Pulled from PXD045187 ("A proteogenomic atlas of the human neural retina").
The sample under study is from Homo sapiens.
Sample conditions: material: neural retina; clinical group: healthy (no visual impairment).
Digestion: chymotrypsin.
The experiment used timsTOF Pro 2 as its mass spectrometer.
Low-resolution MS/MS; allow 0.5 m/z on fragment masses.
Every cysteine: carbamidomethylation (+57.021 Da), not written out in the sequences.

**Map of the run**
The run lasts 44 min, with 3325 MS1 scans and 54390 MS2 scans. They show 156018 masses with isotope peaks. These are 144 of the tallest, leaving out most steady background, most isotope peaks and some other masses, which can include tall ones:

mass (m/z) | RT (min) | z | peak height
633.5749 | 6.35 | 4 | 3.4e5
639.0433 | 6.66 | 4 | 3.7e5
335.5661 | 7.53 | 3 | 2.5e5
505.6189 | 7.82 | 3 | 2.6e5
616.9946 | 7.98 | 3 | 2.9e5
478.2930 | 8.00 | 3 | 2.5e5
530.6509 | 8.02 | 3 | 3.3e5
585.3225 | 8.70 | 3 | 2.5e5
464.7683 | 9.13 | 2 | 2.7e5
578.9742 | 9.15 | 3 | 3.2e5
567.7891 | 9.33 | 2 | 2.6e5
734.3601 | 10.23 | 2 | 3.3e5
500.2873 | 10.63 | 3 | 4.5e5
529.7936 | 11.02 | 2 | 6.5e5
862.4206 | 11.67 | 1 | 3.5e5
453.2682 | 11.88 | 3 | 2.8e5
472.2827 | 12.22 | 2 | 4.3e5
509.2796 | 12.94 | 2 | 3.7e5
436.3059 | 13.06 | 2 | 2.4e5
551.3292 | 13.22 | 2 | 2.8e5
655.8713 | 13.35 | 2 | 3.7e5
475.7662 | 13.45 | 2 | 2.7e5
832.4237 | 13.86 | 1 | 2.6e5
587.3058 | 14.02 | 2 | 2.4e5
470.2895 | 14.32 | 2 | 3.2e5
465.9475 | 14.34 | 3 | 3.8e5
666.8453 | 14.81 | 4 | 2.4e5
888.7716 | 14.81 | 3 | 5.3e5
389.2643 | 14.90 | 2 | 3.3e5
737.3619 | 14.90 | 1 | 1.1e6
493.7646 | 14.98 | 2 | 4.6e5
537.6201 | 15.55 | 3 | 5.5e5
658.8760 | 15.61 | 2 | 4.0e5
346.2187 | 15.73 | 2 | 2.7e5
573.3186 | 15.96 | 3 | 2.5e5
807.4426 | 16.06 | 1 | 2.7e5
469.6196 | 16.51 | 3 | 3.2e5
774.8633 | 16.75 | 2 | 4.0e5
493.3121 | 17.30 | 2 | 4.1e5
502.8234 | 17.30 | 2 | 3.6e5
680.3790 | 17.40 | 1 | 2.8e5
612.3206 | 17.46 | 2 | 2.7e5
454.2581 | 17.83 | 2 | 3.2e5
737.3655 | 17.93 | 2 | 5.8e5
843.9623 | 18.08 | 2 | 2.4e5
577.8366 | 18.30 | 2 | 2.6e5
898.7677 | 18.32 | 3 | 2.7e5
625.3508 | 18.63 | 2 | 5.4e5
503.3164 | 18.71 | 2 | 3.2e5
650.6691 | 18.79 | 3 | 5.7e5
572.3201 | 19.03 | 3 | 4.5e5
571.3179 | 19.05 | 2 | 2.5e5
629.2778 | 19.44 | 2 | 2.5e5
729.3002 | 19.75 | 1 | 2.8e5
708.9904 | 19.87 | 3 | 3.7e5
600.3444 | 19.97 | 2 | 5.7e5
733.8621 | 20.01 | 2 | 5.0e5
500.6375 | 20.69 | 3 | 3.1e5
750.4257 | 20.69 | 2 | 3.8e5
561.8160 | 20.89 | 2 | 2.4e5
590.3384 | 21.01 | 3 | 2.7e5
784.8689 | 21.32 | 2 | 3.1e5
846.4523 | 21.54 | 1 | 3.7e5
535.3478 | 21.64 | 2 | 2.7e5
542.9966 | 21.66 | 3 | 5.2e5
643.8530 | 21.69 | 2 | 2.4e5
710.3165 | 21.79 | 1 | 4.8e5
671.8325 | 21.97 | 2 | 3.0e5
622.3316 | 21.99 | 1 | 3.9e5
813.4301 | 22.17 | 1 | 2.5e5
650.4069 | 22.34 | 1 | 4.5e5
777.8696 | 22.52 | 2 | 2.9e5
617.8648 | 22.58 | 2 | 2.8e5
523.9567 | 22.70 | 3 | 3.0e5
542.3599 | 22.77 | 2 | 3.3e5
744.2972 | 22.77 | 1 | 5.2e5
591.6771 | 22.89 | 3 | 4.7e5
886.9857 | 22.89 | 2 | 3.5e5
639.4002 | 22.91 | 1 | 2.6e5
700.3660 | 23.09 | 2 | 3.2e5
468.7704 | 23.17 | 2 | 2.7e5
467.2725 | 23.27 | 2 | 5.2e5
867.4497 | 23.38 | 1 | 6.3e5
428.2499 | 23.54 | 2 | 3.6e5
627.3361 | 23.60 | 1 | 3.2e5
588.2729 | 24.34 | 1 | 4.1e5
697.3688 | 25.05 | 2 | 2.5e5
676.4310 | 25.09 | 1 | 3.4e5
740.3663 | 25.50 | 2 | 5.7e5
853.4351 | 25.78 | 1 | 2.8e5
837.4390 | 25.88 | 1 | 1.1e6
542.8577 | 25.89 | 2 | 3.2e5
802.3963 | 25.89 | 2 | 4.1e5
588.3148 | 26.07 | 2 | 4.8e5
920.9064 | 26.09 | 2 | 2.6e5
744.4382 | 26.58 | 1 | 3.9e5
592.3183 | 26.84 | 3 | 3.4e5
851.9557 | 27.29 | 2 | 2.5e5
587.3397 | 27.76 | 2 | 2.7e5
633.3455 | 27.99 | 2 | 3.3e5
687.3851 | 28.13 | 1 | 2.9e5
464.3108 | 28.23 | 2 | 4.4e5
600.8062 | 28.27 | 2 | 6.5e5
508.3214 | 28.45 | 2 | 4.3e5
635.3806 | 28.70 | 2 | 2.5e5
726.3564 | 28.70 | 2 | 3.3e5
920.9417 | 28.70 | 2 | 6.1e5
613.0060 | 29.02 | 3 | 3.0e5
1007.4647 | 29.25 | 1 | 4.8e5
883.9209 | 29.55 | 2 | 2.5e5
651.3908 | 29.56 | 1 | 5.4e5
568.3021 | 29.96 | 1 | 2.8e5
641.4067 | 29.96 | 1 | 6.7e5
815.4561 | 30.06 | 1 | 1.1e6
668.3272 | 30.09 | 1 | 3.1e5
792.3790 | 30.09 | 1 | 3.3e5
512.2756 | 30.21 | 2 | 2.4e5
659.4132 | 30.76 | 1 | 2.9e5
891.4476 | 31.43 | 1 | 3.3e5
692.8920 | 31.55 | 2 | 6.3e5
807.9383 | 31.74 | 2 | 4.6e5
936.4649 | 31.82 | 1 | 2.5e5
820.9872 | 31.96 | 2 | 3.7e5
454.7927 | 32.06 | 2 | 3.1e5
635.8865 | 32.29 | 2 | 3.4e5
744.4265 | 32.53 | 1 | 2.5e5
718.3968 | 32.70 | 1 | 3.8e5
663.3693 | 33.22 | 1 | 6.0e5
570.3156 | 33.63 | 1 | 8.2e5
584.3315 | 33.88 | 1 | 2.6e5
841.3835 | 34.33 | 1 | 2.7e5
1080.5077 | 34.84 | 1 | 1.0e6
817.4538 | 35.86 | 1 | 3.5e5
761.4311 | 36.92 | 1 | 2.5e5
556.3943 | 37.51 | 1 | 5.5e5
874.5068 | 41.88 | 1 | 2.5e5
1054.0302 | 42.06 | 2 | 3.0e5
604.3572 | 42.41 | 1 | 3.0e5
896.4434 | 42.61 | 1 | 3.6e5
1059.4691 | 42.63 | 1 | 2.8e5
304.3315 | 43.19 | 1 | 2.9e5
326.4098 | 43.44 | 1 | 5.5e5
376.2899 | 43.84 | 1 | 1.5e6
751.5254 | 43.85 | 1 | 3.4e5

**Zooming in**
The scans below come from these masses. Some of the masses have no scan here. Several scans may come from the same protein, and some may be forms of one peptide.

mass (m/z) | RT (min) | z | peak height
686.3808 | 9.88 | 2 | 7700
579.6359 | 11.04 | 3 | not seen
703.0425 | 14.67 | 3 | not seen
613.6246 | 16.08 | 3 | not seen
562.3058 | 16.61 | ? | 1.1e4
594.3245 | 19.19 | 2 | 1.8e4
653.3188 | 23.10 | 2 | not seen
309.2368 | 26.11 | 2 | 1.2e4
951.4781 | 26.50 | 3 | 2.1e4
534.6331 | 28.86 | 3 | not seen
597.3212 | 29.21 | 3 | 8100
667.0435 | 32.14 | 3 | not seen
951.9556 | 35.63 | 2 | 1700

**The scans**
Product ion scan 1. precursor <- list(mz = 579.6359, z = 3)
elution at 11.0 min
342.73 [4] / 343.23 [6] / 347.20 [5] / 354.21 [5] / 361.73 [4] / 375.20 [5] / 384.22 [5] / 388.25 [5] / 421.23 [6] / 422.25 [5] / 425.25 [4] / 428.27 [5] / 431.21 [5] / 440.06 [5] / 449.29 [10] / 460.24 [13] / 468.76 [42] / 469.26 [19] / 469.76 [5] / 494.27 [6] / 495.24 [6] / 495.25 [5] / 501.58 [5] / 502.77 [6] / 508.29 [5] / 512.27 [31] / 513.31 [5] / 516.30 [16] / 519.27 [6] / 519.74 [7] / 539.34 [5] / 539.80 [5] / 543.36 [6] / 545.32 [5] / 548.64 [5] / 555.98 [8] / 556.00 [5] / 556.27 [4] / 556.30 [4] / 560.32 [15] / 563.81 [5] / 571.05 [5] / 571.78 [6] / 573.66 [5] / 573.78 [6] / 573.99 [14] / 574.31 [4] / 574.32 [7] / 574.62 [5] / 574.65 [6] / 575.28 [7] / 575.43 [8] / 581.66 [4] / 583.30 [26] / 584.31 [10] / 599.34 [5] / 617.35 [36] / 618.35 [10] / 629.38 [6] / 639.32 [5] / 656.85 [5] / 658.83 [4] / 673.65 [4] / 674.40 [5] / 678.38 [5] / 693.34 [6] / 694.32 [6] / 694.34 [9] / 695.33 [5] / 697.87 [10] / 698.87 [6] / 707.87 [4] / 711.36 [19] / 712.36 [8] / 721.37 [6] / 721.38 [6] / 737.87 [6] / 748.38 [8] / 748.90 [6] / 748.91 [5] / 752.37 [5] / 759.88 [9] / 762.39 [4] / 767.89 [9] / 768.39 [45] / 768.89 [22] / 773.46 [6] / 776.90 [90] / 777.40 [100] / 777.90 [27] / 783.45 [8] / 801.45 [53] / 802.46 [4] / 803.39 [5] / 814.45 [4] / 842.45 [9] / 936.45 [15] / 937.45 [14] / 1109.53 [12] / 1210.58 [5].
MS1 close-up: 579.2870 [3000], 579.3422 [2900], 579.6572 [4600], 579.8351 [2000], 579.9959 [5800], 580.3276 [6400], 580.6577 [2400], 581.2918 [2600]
Best match: AIGTGKTATPQQAQEVH
Est. probability: 99%
From: Triosephosphate isomerase (TPI1, P60174)
Marked peaks: y15(2+) 776.90; b9 801.45; y8(2+) 468.76; y4 512.27; y5 583.30; y6 711.36; y8 936.45; parent-18(3+) 573.99; y5 isotope 584.31; y13(2+) 697.87; y6-17 694.34; y15-18(2+) 767.89; y16(3+) 555.98; y6 isotope 712.36; y14(2+) 748.38; y9(2+) 519.27; b4 343.23; y4-18 494.27; y6-18 693.34; b7 629.38; y3 384.22; y6-17 isotope 695.33; y4 isotope 513.31; b9 isotope 802.46

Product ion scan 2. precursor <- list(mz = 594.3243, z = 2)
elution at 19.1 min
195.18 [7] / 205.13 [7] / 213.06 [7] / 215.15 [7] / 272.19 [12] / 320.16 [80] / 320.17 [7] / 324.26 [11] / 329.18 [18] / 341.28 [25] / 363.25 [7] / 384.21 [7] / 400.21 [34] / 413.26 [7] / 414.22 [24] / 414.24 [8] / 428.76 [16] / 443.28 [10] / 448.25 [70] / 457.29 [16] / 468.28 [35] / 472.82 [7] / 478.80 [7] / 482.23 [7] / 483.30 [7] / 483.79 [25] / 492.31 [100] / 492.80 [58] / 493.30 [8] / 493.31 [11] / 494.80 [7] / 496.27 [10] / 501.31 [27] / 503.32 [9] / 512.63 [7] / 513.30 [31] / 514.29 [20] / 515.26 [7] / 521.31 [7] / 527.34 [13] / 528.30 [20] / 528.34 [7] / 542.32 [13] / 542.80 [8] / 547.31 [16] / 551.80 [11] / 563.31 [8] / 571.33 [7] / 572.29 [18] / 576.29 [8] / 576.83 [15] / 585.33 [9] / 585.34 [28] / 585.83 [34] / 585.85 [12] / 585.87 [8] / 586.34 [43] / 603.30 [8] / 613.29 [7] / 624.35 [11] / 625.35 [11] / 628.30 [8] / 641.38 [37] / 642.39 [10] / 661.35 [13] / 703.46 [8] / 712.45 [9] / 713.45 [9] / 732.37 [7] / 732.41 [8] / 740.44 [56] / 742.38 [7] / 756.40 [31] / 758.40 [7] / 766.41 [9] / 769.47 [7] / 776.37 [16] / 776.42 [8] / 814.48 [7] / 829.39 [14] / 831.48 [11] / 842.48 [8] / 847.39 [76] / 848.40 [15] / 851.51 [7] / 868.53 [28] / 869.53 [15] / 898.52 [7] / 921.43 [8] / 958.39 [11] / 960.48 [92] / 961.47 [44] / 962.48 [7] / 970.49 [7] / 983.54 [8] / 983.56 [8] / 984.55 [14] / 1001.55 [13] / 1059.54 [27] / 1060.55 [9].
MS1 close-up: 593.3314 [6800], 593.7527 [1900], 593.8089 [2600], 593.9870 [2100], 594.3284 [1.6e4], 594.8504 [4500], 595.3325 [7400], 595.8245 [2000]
Best match: KVIADNVKDW
Est. probability: 99%
From: Triosephosphate isomerase (TPI1, P60174)
Marked peaks: b9(2+) 492.31; y8 960.48; y2 320.16; y7 847.39; y3 448.25; b7 740.44; y8 isotope 961.47; b6 641.38; parent-18(2+) 585.34; b8 868.53; y9 1059.54; b3 341.28; y4 547.31; y6 776.37; b8 isotope 869.53; y7 isotope 848.40; y7-18 829.39; b5 527.34; y5 661.35; b3-17 324.26; b6-17 624.35; b6 isotope 642.39; a7 712.45; y9 isotope 1060.55; b9 983.56; y1 205.13; b8-17 851.51; y6-18 758.40

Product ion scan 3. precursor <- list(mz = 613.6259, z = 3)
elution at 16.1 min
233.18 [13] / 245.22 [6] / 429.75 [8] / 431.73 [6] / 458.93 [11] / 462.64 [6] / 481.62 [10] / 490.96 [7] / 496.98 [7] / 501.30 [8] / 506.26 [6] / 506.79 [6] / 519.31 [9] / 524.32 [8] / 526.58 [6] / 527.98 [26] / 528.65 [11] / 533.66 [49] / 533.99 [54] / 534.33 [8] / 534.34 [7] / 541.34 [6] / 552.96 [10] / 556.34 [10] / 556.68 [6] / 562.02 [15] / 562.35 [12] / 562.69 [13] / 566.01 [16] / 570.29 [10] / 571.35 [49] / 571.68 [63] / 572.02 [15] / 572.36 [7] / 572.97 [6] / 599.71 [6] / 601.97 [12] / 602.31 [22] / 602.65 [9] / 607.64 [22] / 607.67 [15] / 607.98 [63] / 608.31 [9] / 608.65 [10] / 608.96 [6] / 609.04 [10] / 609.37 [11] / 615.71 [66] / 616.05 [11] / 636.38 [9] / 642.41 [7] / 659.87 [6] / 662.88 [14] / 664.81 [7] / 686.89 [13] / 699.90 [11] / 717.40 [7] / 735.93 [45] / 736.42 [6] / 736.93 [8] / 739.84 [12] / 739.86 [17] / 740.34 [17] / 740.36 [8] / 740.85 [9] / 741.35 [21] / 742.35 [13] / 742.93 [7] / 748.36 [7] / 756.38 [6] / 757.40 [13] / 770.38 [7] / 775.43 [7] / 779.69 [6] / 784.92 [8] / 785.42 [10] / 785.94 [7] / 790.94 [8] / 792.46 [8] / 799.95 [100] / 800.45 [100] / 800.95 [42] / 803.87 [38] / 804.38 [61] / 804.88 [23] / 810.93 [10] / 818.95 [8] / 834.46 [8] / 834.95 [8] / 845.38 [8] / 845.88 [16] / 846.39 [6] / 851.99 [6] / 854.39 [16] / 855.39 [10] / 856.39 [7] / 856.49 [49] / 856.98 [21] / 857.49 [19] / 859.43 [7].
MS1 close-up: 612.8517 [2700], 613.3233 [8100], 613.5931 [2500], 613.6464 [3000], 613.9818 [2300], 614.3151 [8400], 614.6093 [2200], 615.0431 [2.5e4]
Best match: not identified

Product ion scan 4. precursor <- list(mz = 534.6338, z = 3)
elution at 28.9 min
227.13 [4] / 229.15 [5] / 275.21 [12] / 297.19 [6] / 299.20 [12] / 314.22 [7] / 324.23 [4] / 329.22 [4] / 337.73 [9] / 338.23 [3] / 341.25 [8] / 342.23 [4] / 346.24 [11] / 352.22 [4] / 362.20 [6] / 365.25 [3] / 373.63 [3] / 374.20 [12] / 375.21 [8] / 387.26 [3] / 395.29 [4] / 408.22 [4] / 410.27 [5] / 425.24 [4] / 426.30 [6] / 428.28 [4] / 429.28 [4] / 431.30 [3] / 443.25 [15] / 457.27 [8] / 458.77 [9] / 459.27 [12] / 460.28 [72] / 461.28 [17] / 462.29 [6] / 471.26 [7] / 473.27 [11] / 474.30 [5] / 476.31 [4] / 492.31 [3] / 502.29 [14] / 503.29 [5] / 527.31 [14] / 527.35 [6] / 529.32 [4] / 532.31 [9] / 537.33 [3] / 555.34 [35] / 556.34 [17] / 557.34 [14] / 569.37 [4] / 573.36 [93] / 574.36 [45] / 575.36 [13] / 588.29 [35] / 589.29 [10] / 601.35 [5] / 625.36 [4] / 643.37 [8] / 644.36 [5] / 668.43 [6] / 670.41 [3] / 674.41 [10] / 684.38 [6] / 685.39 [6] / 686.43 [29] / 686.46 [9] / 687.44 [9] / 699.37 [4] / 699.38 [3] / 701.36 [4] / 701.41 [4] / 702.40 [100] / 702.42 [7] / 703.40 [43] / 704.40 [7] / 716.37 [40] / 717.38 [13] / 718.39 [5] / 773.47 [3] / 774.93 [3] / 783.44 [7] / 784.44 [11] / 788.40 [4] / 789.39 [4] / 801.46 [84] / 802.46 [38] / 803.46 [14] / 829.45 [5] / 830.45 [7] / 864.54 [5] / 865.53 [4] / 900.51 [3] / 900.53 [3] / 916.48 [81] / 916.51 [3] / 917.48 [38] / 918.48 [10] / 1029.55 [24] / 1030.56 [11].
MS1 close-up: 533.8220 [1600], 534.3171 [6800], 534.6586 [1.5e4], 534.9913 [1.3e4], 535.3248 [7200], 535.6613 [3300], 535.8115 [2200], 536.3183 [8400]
Best match: SLKPEFVDIINAKQ
Est. probability: 99%
From: Triosephosphate isomerase (TPI1, P60174)
Marked peaks: b6 702.40; y5 573.36; y7 or b7 801.46; b8 916.48; y4 460.28; y5 isotope 574.36; b5 555.34; y6 686.43; b9 1029.55; y4 isotope 461.28; y4-17 443.25; a5 527.31; y2 275.21; b9 isotope 1030.56; y3 346.24; y7-17 or b7-17 784.44; a6 674.41; b8(2+) 458.77; y6-18 668.43; b6-17 685.39; b6-18 684.38; b4 426.30; y12(2+) 701.41; y8 900.51; b5-18 537.33

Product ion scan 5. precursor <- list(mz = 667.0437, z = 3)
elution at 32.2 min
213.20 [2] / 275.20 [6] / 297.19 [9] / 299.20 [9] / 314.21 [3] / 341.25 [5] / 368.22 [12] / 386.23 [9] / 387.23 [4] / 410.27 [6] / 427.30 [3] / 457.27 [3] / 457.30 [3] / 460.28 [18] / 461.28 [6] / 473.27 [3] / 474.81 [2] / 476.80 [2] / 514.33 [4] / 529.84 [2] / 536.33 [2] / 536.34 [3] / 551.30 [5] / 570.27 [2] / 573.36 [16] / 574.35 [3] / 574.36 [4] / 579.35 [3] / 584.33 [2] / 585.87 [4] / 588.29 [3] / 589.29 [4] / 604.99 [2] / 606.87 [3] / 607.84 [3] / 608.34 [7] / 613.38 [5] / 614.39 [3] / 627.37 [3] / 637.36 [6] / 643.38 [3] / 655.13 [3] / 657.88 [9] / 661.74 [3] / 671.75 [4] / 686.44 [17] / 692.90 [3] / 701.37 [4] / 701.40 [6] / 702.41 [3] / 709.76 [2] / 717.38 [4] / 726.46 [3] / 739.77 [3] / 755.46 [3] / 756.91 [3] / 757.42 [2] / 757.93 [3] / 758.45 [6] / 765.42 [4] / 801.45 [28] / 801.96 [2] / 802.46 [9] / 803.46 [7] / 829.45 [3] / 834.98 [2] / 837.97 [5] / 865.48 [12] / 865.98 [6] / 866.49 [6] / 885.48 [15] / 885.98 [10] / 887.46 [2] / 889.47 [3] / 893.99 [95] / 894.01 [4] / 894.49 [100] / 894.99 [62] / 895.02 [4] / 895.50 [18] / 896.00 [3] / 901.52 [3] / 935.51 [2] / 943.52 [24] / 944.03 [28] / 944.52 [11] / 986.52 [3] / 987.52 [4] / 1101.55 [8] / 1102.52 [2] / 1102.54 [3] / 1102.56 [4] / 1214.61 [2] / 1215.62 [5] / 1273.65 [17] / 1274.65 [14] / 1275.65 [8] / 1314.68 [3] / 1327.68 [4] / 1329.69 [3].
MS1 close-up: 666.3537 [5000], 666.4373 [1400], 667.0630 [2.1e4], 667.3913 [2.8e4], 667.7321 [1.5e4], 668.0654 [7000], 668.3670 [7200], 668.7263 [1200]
Against scan 4, this peptide measures about 397.23 Da heavier. Shared peaks include scan 4's y2, y4, y5, y6 and y12(2+).
Best match: LVGGASLKPEFVDIINAKQ
Est. probability: 99%
From: Triosephosphate isomerase (TPI1, P60174)
Marked peaks: y17(2+) 893.99; y7 801.45; y18(2+) 943.52; y4 460.28; y6 686.44; y11 1273.65; y5 573.36; y17-17(2+) or y17-18(2+) 885.48; y11 isotope 1274.65; y16(2+) 865.48; a4 299.20; y4 isotope 461.28; y2 275.20; y11(2+) 637.36; y12(2+) 701.40; y13(2+) 757.93; y5 isotope 574.35; b8 726.46; b2 213.20; b10(2+) 476.80

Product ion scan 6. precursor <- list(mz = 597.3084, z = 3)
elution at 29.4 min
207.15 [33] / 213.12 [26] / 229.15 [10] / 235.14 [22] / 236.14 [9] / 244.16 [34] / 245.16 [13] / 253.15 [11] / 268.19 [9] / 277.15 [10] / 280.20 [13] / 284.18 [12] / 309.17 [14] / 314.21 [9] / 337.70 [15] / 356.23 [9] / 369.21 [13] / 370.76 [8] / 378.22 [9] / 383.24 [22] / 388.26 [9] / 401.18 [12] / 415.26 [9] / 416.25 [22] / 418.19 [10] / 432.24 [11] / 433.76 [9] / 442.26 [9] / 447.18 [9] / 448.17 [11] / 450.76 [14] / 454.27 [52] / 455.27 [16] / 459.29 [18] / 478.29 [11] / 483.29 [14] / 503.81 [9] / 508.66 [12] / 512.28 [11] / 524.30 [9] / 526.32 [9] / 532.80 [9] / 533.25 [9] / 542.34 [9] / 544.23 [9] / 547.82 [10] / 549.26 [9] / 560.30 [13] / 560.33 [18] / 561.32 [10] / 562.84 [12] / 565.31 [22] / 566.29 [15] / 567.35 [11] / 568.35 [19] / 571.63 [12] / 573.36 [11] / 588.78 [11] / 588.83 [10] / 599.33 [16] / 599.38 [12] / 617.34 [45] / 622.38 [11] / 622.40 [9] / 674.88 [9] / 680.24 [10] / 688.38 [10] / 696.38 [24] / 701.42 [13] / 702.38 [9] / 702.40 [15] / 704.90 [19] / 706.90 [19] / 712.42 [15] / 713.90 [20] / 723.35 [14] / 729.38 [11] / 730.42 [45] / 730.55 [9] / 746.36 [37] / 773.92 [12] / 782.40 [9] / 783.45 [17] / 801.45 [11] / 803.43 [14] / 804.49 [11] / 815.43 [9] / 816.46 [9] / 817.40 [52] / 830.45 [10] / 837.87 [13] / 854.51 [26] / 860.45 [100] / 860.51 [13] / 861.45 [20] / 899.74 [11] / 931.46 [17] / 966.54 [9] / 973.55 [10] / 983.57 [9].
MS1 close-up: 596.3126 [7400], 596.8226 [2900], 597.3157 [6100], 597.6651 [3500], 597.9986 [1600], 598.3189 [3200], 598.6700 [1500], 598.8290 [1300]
Best match: AYEPVWAIGTGKTATPQ
Est. probability: 99%
From: Triosephosphate isomerase (TPI1, P60174)
Marked peaks: y9 860.45; b7 817.40; b6 746.36; y2 244.16; a2 207.15; y4 416.25; b2 235.14; y14(2+) 713.90; b5 560.33; y7 702.40; y8 803.43; b15(2+) 773.92; b11(2+) 573.36; y10 973.55; b5-18 542.34

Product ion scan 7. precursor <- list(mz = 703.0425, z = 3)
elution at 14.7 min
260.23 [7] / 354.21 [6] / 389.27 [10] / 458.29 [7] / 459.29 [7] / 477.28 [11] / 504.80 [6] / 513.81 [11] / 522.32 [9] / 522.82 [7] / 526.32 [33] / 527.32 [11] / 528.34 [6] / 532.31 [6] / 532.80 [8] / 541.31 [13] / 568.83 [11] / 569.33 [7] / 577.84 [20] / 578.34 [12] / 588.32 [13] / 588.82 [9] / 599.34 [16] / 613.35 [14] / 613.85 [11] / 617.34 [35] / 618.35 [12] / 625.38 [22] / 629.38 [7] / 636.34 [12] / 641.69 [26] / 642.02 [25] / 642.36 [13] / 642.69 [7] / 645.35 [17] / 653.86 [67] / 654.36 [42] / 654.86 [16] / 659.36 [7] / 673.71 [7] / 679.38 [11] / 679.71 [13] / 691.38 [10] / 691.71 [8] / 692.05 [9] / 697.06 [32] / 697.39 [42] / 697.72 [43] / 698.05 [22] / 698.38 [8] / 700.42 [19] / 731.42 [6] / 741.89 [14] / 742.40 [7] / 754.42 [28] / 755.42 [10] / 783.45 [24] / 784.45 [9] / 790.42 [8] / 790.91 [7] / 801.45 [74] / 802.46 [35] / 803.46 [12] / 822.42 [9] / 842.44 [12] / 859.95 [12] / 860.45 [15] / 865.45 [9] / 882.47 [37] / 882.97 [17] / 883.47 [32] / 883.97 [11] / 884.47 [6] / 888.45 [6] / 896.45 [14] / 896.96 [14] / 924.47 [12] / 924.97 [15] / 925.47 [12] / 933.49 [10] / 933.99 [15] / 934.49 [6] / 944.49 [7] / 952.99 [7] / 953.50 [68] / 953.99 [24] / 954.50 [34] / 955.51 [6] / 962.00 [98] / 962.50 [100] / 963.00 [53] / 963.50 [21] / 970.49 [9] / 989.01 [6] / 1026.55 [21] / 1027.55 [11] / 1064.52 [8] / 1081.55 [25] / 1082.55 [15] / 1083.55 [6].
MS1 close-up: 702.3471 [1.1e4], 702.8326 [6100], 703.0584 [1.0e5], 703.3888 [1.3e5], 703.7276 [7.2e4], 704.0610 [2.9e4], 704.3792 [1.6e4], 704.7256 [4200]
Relative to scan 1, this peptide measures about 370.22 Da heavier. Shared peaks include scan 1's b7 and b9. Shifted by that mass, divided by the ion's charge: scan 1's y3 to 754.42 (y6 here), y4 to 882.47 (y7 here), y5 to 953.50 (y8 here), y6 to 1081.55 (y9 here), y8(2+) to 653.86 (y11(2+) here).
Best match: AIGTGKTATPQQAQEVHEKL
Est. probability: 99%
From: Triosephosphate isomerase (TPI1, P60174)
Marked peaks: y18(2+) 962.50; b9 801.45; y8 953.50; y11(2+) 653.86; parent-18(3+) 697.39; y7 882.47; b9 isotope 802.46; y4 526.32; y6 754.42; y9 1081.55; b9-18 783.45; y5 625.38; b11 1026.55; b12(2+) 577.84; b8 700.42; y16(2+) 882.97; y9 isotope 1082.55; y17(2+) 933.99; b13(2+) 613.35; b15(2+) 741.89; y9(2+) 541.31; b18(2+) or y17-18(2+) 924.47; b17(2+) 859.95; b11 isotope 1027.55; b11(2+) 513.81; y8(2+) 477.28; y4 isotope 527.32; y6 isotope 755.42; y3 389.27; y7-17 865.45; y9-17 1064.52; y14(2+) 790.42; y18-18(2+) 952.99; b7 629.38; y2 260.23; b6 528.34; b11-18(2+) 504.80

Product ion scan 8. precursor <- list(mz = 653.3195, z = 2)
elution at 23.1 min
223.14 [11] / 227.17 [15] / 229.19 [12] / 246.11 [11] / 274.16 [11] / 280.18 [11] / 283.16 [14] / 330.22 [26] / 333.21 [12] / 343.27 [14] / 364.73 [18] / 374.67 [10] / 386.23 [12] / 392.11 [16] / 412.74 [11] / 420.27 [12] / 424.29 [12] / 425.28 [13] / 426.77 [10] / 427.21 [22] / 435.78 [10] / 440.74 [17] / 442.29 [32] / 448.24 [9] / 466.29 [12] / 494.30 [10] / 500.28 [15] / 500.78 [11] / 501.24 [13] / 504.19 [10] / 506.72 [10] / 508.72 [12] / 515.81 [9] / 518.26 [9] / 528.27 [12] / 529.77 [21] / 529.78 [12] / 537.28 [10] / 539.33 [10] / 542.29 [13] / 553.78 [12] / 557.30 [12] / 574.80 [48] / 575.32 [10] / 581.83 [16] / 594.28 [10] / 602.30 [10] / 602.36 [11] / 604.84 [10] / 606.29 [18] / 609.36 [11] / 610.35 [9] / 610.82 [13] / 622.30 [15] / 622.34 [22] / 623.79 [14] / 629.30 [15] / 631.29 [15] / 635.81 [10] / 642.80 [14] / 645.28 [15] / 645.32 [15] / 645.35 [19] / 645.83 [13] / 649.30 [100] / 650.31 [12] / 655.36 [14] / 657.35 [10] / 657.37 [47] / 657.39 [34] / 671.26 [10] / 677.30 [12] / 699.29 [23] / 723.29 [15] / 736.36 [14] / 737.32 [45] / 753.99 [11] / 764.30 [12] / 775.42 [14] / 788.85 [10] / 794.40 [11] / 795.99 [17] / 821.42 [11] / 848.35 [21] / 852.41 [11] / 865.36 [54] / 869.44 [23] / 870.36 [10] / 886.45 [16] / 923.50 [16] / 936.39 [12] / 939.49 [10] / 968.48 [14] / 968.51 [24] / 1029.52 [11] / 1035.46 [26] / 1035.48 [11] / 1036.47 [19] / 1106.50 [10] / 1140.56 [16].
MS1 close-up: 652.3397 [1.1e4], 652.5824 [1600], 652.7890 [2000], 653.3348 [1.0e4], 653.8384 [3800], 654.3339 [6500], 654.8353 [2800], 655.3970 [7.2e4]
Best match: KELASQPDVDGF
Est. probability: 99%
From: Triosephosphate isomerase (TPI1, P60174)
Marked peaks: y6 649.30; b6 657.37; b4 442.29; b9 968.51; b8 869.44; b11 1140.56; y6-18 631.29; a3 343.27; b4-17 425.28; b4-18 424.29; y6 isotope 650.31; y2 223.14; b8-17 852.41; b8 isotope 870.36

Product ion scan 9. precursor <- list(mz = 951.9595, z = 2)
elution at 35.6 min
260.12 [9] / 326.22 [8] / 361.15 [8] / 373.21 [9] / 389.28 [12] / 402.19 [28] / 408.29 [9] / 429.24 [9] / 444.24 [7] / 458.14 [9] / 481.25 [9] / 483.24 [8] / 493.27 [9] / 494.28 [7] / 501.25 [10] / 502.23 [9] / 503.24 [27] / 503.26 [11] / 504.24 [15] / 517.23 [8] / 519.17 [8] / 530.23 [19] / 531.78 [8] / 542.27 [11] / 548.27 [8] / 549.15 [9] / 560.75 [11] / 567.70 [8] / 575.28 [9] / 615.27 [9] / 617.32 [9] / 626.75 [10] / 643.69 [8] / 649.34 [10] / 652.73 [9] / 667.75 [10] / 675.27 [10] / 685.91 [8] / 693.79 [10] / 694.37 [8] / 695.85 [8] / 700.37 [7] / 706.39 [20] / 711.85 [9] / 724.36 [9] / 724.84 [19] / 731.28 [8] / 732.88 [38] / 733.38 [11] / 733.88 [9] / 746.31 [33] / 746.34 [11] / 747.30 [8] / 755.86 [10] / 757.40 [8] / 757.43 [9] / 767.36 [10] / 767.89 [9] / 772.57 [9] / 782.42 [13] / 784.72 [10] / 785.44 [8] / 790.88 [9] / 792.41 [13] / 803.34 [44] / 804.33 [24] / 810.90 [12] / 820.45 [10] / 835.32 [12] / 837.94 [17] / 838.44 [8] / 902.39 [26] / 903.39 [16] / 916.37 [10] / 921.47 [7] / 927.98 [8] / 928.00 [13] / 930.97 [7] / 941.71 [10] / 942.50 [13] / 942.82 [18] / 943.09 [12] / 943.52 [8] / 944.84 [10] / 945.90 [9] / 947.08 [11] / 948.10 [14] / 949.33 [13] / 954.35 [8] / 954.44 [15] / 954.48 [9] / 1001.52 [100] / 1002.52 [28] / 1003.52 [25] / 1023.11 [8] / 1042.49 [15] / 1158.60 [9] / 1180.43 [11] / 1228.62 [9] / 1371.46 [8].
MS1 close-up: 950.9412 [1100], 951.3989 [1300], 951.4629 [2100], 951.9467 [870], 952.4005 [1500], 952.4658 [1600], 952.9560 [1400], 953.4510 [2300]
Best match: [+42.0106]-MEVTGDAGVPESGEIRTL
Est. probability: 90%
From: DNA fragmentation factor subunit alpha (DFFA, O00273)
Marked peaks: y9 1001.52; b8 803.34; b7 746.31; b3 402.19; y9 isotope 1002.52; b4 503.24; b9 902.39; b8 isotope 804.33; b9 isotope 903.39; y3 389.28; parent-18(2+) 943.09; b5-18 542.27; b6 675.27; y9(2+) 501.25; y12 1228.62; y7-18 757.43; b8-18 785.44

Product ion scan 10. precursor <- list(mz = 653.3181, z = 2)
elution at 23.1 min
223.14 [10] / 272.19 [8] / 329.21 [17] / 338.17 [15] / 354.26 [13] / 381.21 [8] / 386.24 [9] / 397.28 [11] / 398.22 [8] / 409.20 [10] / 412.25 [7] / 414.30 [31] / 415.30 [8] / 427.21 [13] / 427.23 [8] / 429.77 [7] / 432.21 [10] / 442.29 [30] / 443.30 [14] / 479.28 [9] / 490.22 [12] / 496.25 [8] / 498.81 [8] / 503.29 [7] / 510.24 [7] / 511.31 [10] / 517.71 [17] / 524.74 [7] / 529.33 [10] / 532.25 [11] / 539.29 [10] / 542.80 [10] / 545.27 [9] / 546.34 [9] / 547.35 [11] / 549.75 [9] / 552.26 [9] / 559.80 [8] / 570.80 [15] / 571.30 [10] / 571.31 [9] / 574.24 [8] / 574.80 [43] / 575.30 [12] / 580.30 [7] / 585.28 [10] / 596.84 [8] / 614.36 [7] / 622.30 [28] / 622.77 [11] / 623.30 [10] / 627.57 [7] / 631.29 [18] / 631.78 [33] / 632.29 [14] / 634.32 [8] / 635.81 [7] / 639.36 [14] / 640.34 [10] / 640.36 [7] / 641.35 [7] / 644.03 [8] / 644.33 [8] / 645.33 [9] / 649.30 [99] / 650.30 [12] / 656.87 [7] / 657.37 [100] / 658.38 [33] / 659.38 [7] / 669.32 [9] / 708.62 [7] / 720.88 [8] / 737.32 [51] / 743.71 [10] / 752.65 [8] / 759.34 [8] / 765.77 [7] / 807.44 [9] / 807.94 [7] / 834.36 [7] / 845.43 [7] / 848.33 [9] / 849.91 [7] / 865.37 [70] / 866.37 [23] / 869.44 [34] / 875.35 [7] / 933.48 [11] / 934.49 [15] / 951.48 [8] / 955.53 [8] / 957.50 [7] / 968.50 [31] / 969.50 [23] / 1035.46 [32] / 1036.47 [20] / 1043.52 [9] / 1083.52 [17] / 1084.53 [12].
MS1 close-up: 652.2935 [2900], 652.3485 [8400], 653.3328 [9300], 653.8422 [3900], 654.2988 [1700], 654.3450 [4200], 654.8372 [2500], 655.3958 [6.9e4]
Same precursor as scan 8 and at about the same time. The peaks in common include scan 8's b4, b6, b8, b9, y2 and y6.
Best match: KELASQPDVDGF
Est. probability: 99%
From: Triosephosphate isomerase (TPI1, P60174)
Marked peaks: b6 657.37; y6 649.30; b8 869.44; b6 isotope 658.38; a4 414.30; b9 968.50; b4 442.29; b9 isotope 969.50; y6-18 631.29; b10 1083.52; y3 338.17; b6-18 639.36; b3-17 354.26; b10 isotope 1084.53; y6 isotope 650.30; b5-18 511.31; b5 529.33; y2 223.14; y5 552.26; y7-18 759.34; b9-17 951.48; parent-18(2+) 644.33

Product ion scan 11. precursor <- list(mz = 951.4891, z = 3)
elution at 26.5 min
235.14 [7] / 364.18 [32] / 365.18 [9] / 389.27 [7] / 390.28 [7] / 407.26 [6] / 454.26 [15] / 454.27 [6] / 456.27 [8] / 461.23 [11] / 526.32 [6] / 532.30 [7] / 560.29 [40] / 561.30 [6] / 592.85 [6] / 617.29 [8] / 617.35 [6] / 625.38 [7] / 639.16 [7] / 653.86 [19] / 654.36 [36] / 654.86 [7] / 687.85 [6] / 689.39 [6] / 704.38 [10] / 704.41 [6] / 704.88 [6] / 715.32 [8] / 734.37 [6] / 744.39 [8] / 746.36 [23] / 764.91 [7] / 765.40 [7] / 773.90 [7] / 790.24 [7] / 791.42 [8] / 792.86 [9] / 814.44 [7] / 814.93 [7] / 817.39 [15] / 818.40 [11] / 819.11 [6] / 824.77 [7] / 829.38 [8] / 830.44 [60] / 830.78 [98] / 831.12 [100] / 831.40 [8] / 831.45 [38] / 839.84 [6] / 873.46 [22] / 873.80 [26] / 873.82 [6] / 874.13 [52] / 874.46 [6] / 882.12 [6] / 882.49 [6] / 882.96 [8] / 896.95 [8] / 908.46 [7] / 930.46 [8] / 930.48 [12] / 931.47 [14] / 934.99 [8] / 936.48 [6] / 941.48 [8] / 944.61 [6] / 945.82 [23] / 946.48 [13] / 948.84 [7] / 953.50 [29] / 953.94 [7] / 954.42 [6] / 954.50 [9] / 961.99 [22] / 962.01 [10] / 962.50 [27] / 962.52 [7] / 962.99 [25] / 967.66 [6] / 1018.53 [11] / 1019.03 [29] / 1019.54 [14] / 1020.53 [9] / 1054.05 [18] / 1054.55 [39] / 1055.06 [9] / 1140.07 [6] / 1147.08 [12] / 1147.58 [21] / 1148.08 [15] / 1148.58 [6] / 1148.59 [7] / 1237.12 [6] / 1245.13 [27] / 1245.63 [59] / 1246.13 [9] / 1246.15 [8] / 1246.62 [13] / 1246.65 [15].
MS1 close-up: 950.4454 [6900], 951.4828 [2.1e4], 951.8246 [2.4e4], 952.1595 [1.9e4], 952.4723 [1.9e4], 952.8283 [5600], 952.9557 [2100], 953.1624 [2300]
Against scan 7, this peptide measures about 745.34 Da heavier. Recurring here: that scan's y3, y4, y5, y7, y8, y11(2+), y16(2+) and y18(2+).
Best match: AYEPVWAIGTGKTATPQQAQEVHEKL
Est. probability: 99%
From: Triosephosphate isomerase (TPI1, P60174)
Marked peaks: y23(3+) 830.78; y23(2+) 1245.63; b5 560.29; y20(2+) 1054.55; b3 364.18; y8 953.50; y19(2+) 1019.03; y18(2+) 962.50; parent-18(3+) 945.82; b6 746.36; y21(2+) 1147.58; y11(2+) 653.86; b7 817.39; b8 930.48; b4 461.23; y12(2+) 704.38; b3 isotope 365.18; y16(2+) 882.96; b15(2+) 773.90; y5 625.38; b2 235.14; y3 389.27; y8-17 936.48; y4 526.32; b5 isotope 561.30; y7 882.49; b13(2+) 687.85

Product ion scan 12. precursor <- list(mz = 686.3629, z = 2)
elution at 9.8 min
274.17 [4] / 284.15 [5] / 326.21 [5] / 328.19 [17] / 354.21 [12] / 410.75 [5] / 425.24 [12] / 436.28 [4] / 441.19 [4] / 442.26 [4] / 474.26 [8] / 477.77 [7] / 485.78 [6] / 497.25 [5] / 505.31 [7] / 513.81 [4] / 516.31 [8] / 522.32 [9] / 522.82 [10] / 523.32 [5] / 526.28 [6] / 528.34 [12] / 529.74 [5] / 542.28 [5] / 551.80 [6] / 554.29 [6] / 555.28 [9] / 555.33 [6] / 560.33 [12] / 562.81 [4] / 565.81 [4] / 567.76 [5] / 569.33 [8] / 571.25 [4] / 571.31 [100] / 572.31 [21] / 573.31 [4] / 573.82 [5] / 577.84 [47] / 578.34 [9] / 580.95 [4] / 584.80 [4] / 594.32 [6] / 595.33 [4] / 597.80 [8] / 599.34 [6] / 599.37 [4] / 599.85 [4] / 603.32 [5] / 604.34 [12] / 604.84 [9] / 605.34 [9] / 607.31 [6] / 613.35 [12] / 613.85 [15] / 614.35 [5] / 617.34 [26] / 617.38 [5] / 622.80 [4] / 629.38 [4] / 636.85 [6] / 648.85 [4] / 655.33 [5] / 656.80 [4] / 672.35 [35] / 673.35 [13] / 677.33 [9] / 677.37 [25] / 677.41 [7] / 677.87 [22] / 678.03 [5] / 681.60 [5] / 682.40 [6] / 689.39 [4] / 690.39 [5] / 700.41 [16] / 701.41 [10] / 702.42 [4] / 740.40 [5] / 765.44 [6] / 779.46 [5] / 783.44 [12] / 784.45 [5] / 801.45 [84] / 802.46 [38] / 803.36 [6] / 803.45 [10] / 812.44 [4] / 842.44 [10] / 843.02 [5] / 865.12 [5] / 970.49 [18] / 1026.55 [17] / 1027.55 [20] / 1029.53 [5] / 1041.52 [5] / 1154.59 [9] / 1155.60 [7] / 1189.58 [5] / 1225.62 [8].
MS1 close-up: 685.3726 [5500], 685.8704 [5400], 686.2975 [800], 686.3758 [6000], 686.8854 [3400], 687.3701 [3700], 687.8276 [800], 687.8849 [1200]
Relative to scan 1, the neutral mass is about 365.17 Da lighter. The peaks in common include scan 1's b7 and b9. Shifted by that mass: that scan's y8 to 571.31 (y5 here).
Best match: AIGTGKTATPQQAQ
Est. probability: 99%
From: Triosephosphate isomerase (TPI1, P60174)
Marked peaks: y5 571.31; b9 801.45; b12(2+) 577.84; b9 isotope 802.46; y6 672.35; parent-18(2+) 677.37; y5 isotope 572.31; y3-18 328.19; b11 1026.55; b8 700.41; y6 isotope 673.35; b13(2+) 613.35; b6 528.34; b9-18 783.44; b12 1154.59; y4 474.26; b13 1225.62; b12 isotope 1155.60; b8-18 682.40; y5-17 554.29; y6-17 655.33; y10 1029.53; b7 629.38

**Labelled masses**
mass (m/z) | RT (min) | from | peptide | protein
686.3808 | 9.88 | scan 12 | AIGTGKTATPQQAQ | TPI1
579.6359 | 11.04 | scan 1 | AIGTGKTATPQQAQEVH | TPI1
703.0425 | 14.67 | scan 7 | AIGTGKTATPQQAQEVHEKL | TPI1
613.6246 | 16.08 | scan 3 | unassigned | -
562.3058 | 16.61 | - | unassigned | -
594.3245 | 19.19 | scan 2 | KVIADNVKDW | TPI1
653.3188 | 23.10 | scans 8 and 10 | KELASQPDVDGF | TPI1
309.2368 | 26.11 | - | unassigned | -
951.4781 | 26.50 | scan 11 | AYEPVWAIGTGKTATPQQAQEVHEKL | TPI1
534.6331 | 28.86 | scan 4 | SLKPEFVDIINAKQ | TPI1
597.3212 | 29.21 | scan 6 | AYEPVWAIGTGKTATPQ | TPI1
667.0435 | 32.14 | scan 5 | LVGGASLKPEFVDIINAKQ | TPI1
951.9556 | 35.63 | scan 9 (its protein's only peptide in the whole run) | [+42.0106]-MEVTGDAGVPESGEIRTL | DFFA (rests on one peptide)

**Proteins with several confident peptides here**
- Scans 1, 2, 4, 5, 6, 7, 8, 10, 11 and 12: 9 peptides of Triosephosphate isomerase (TPI1, P60174). These scans cover residues 149-158, 164-189 and 219-249 of its 249 residues.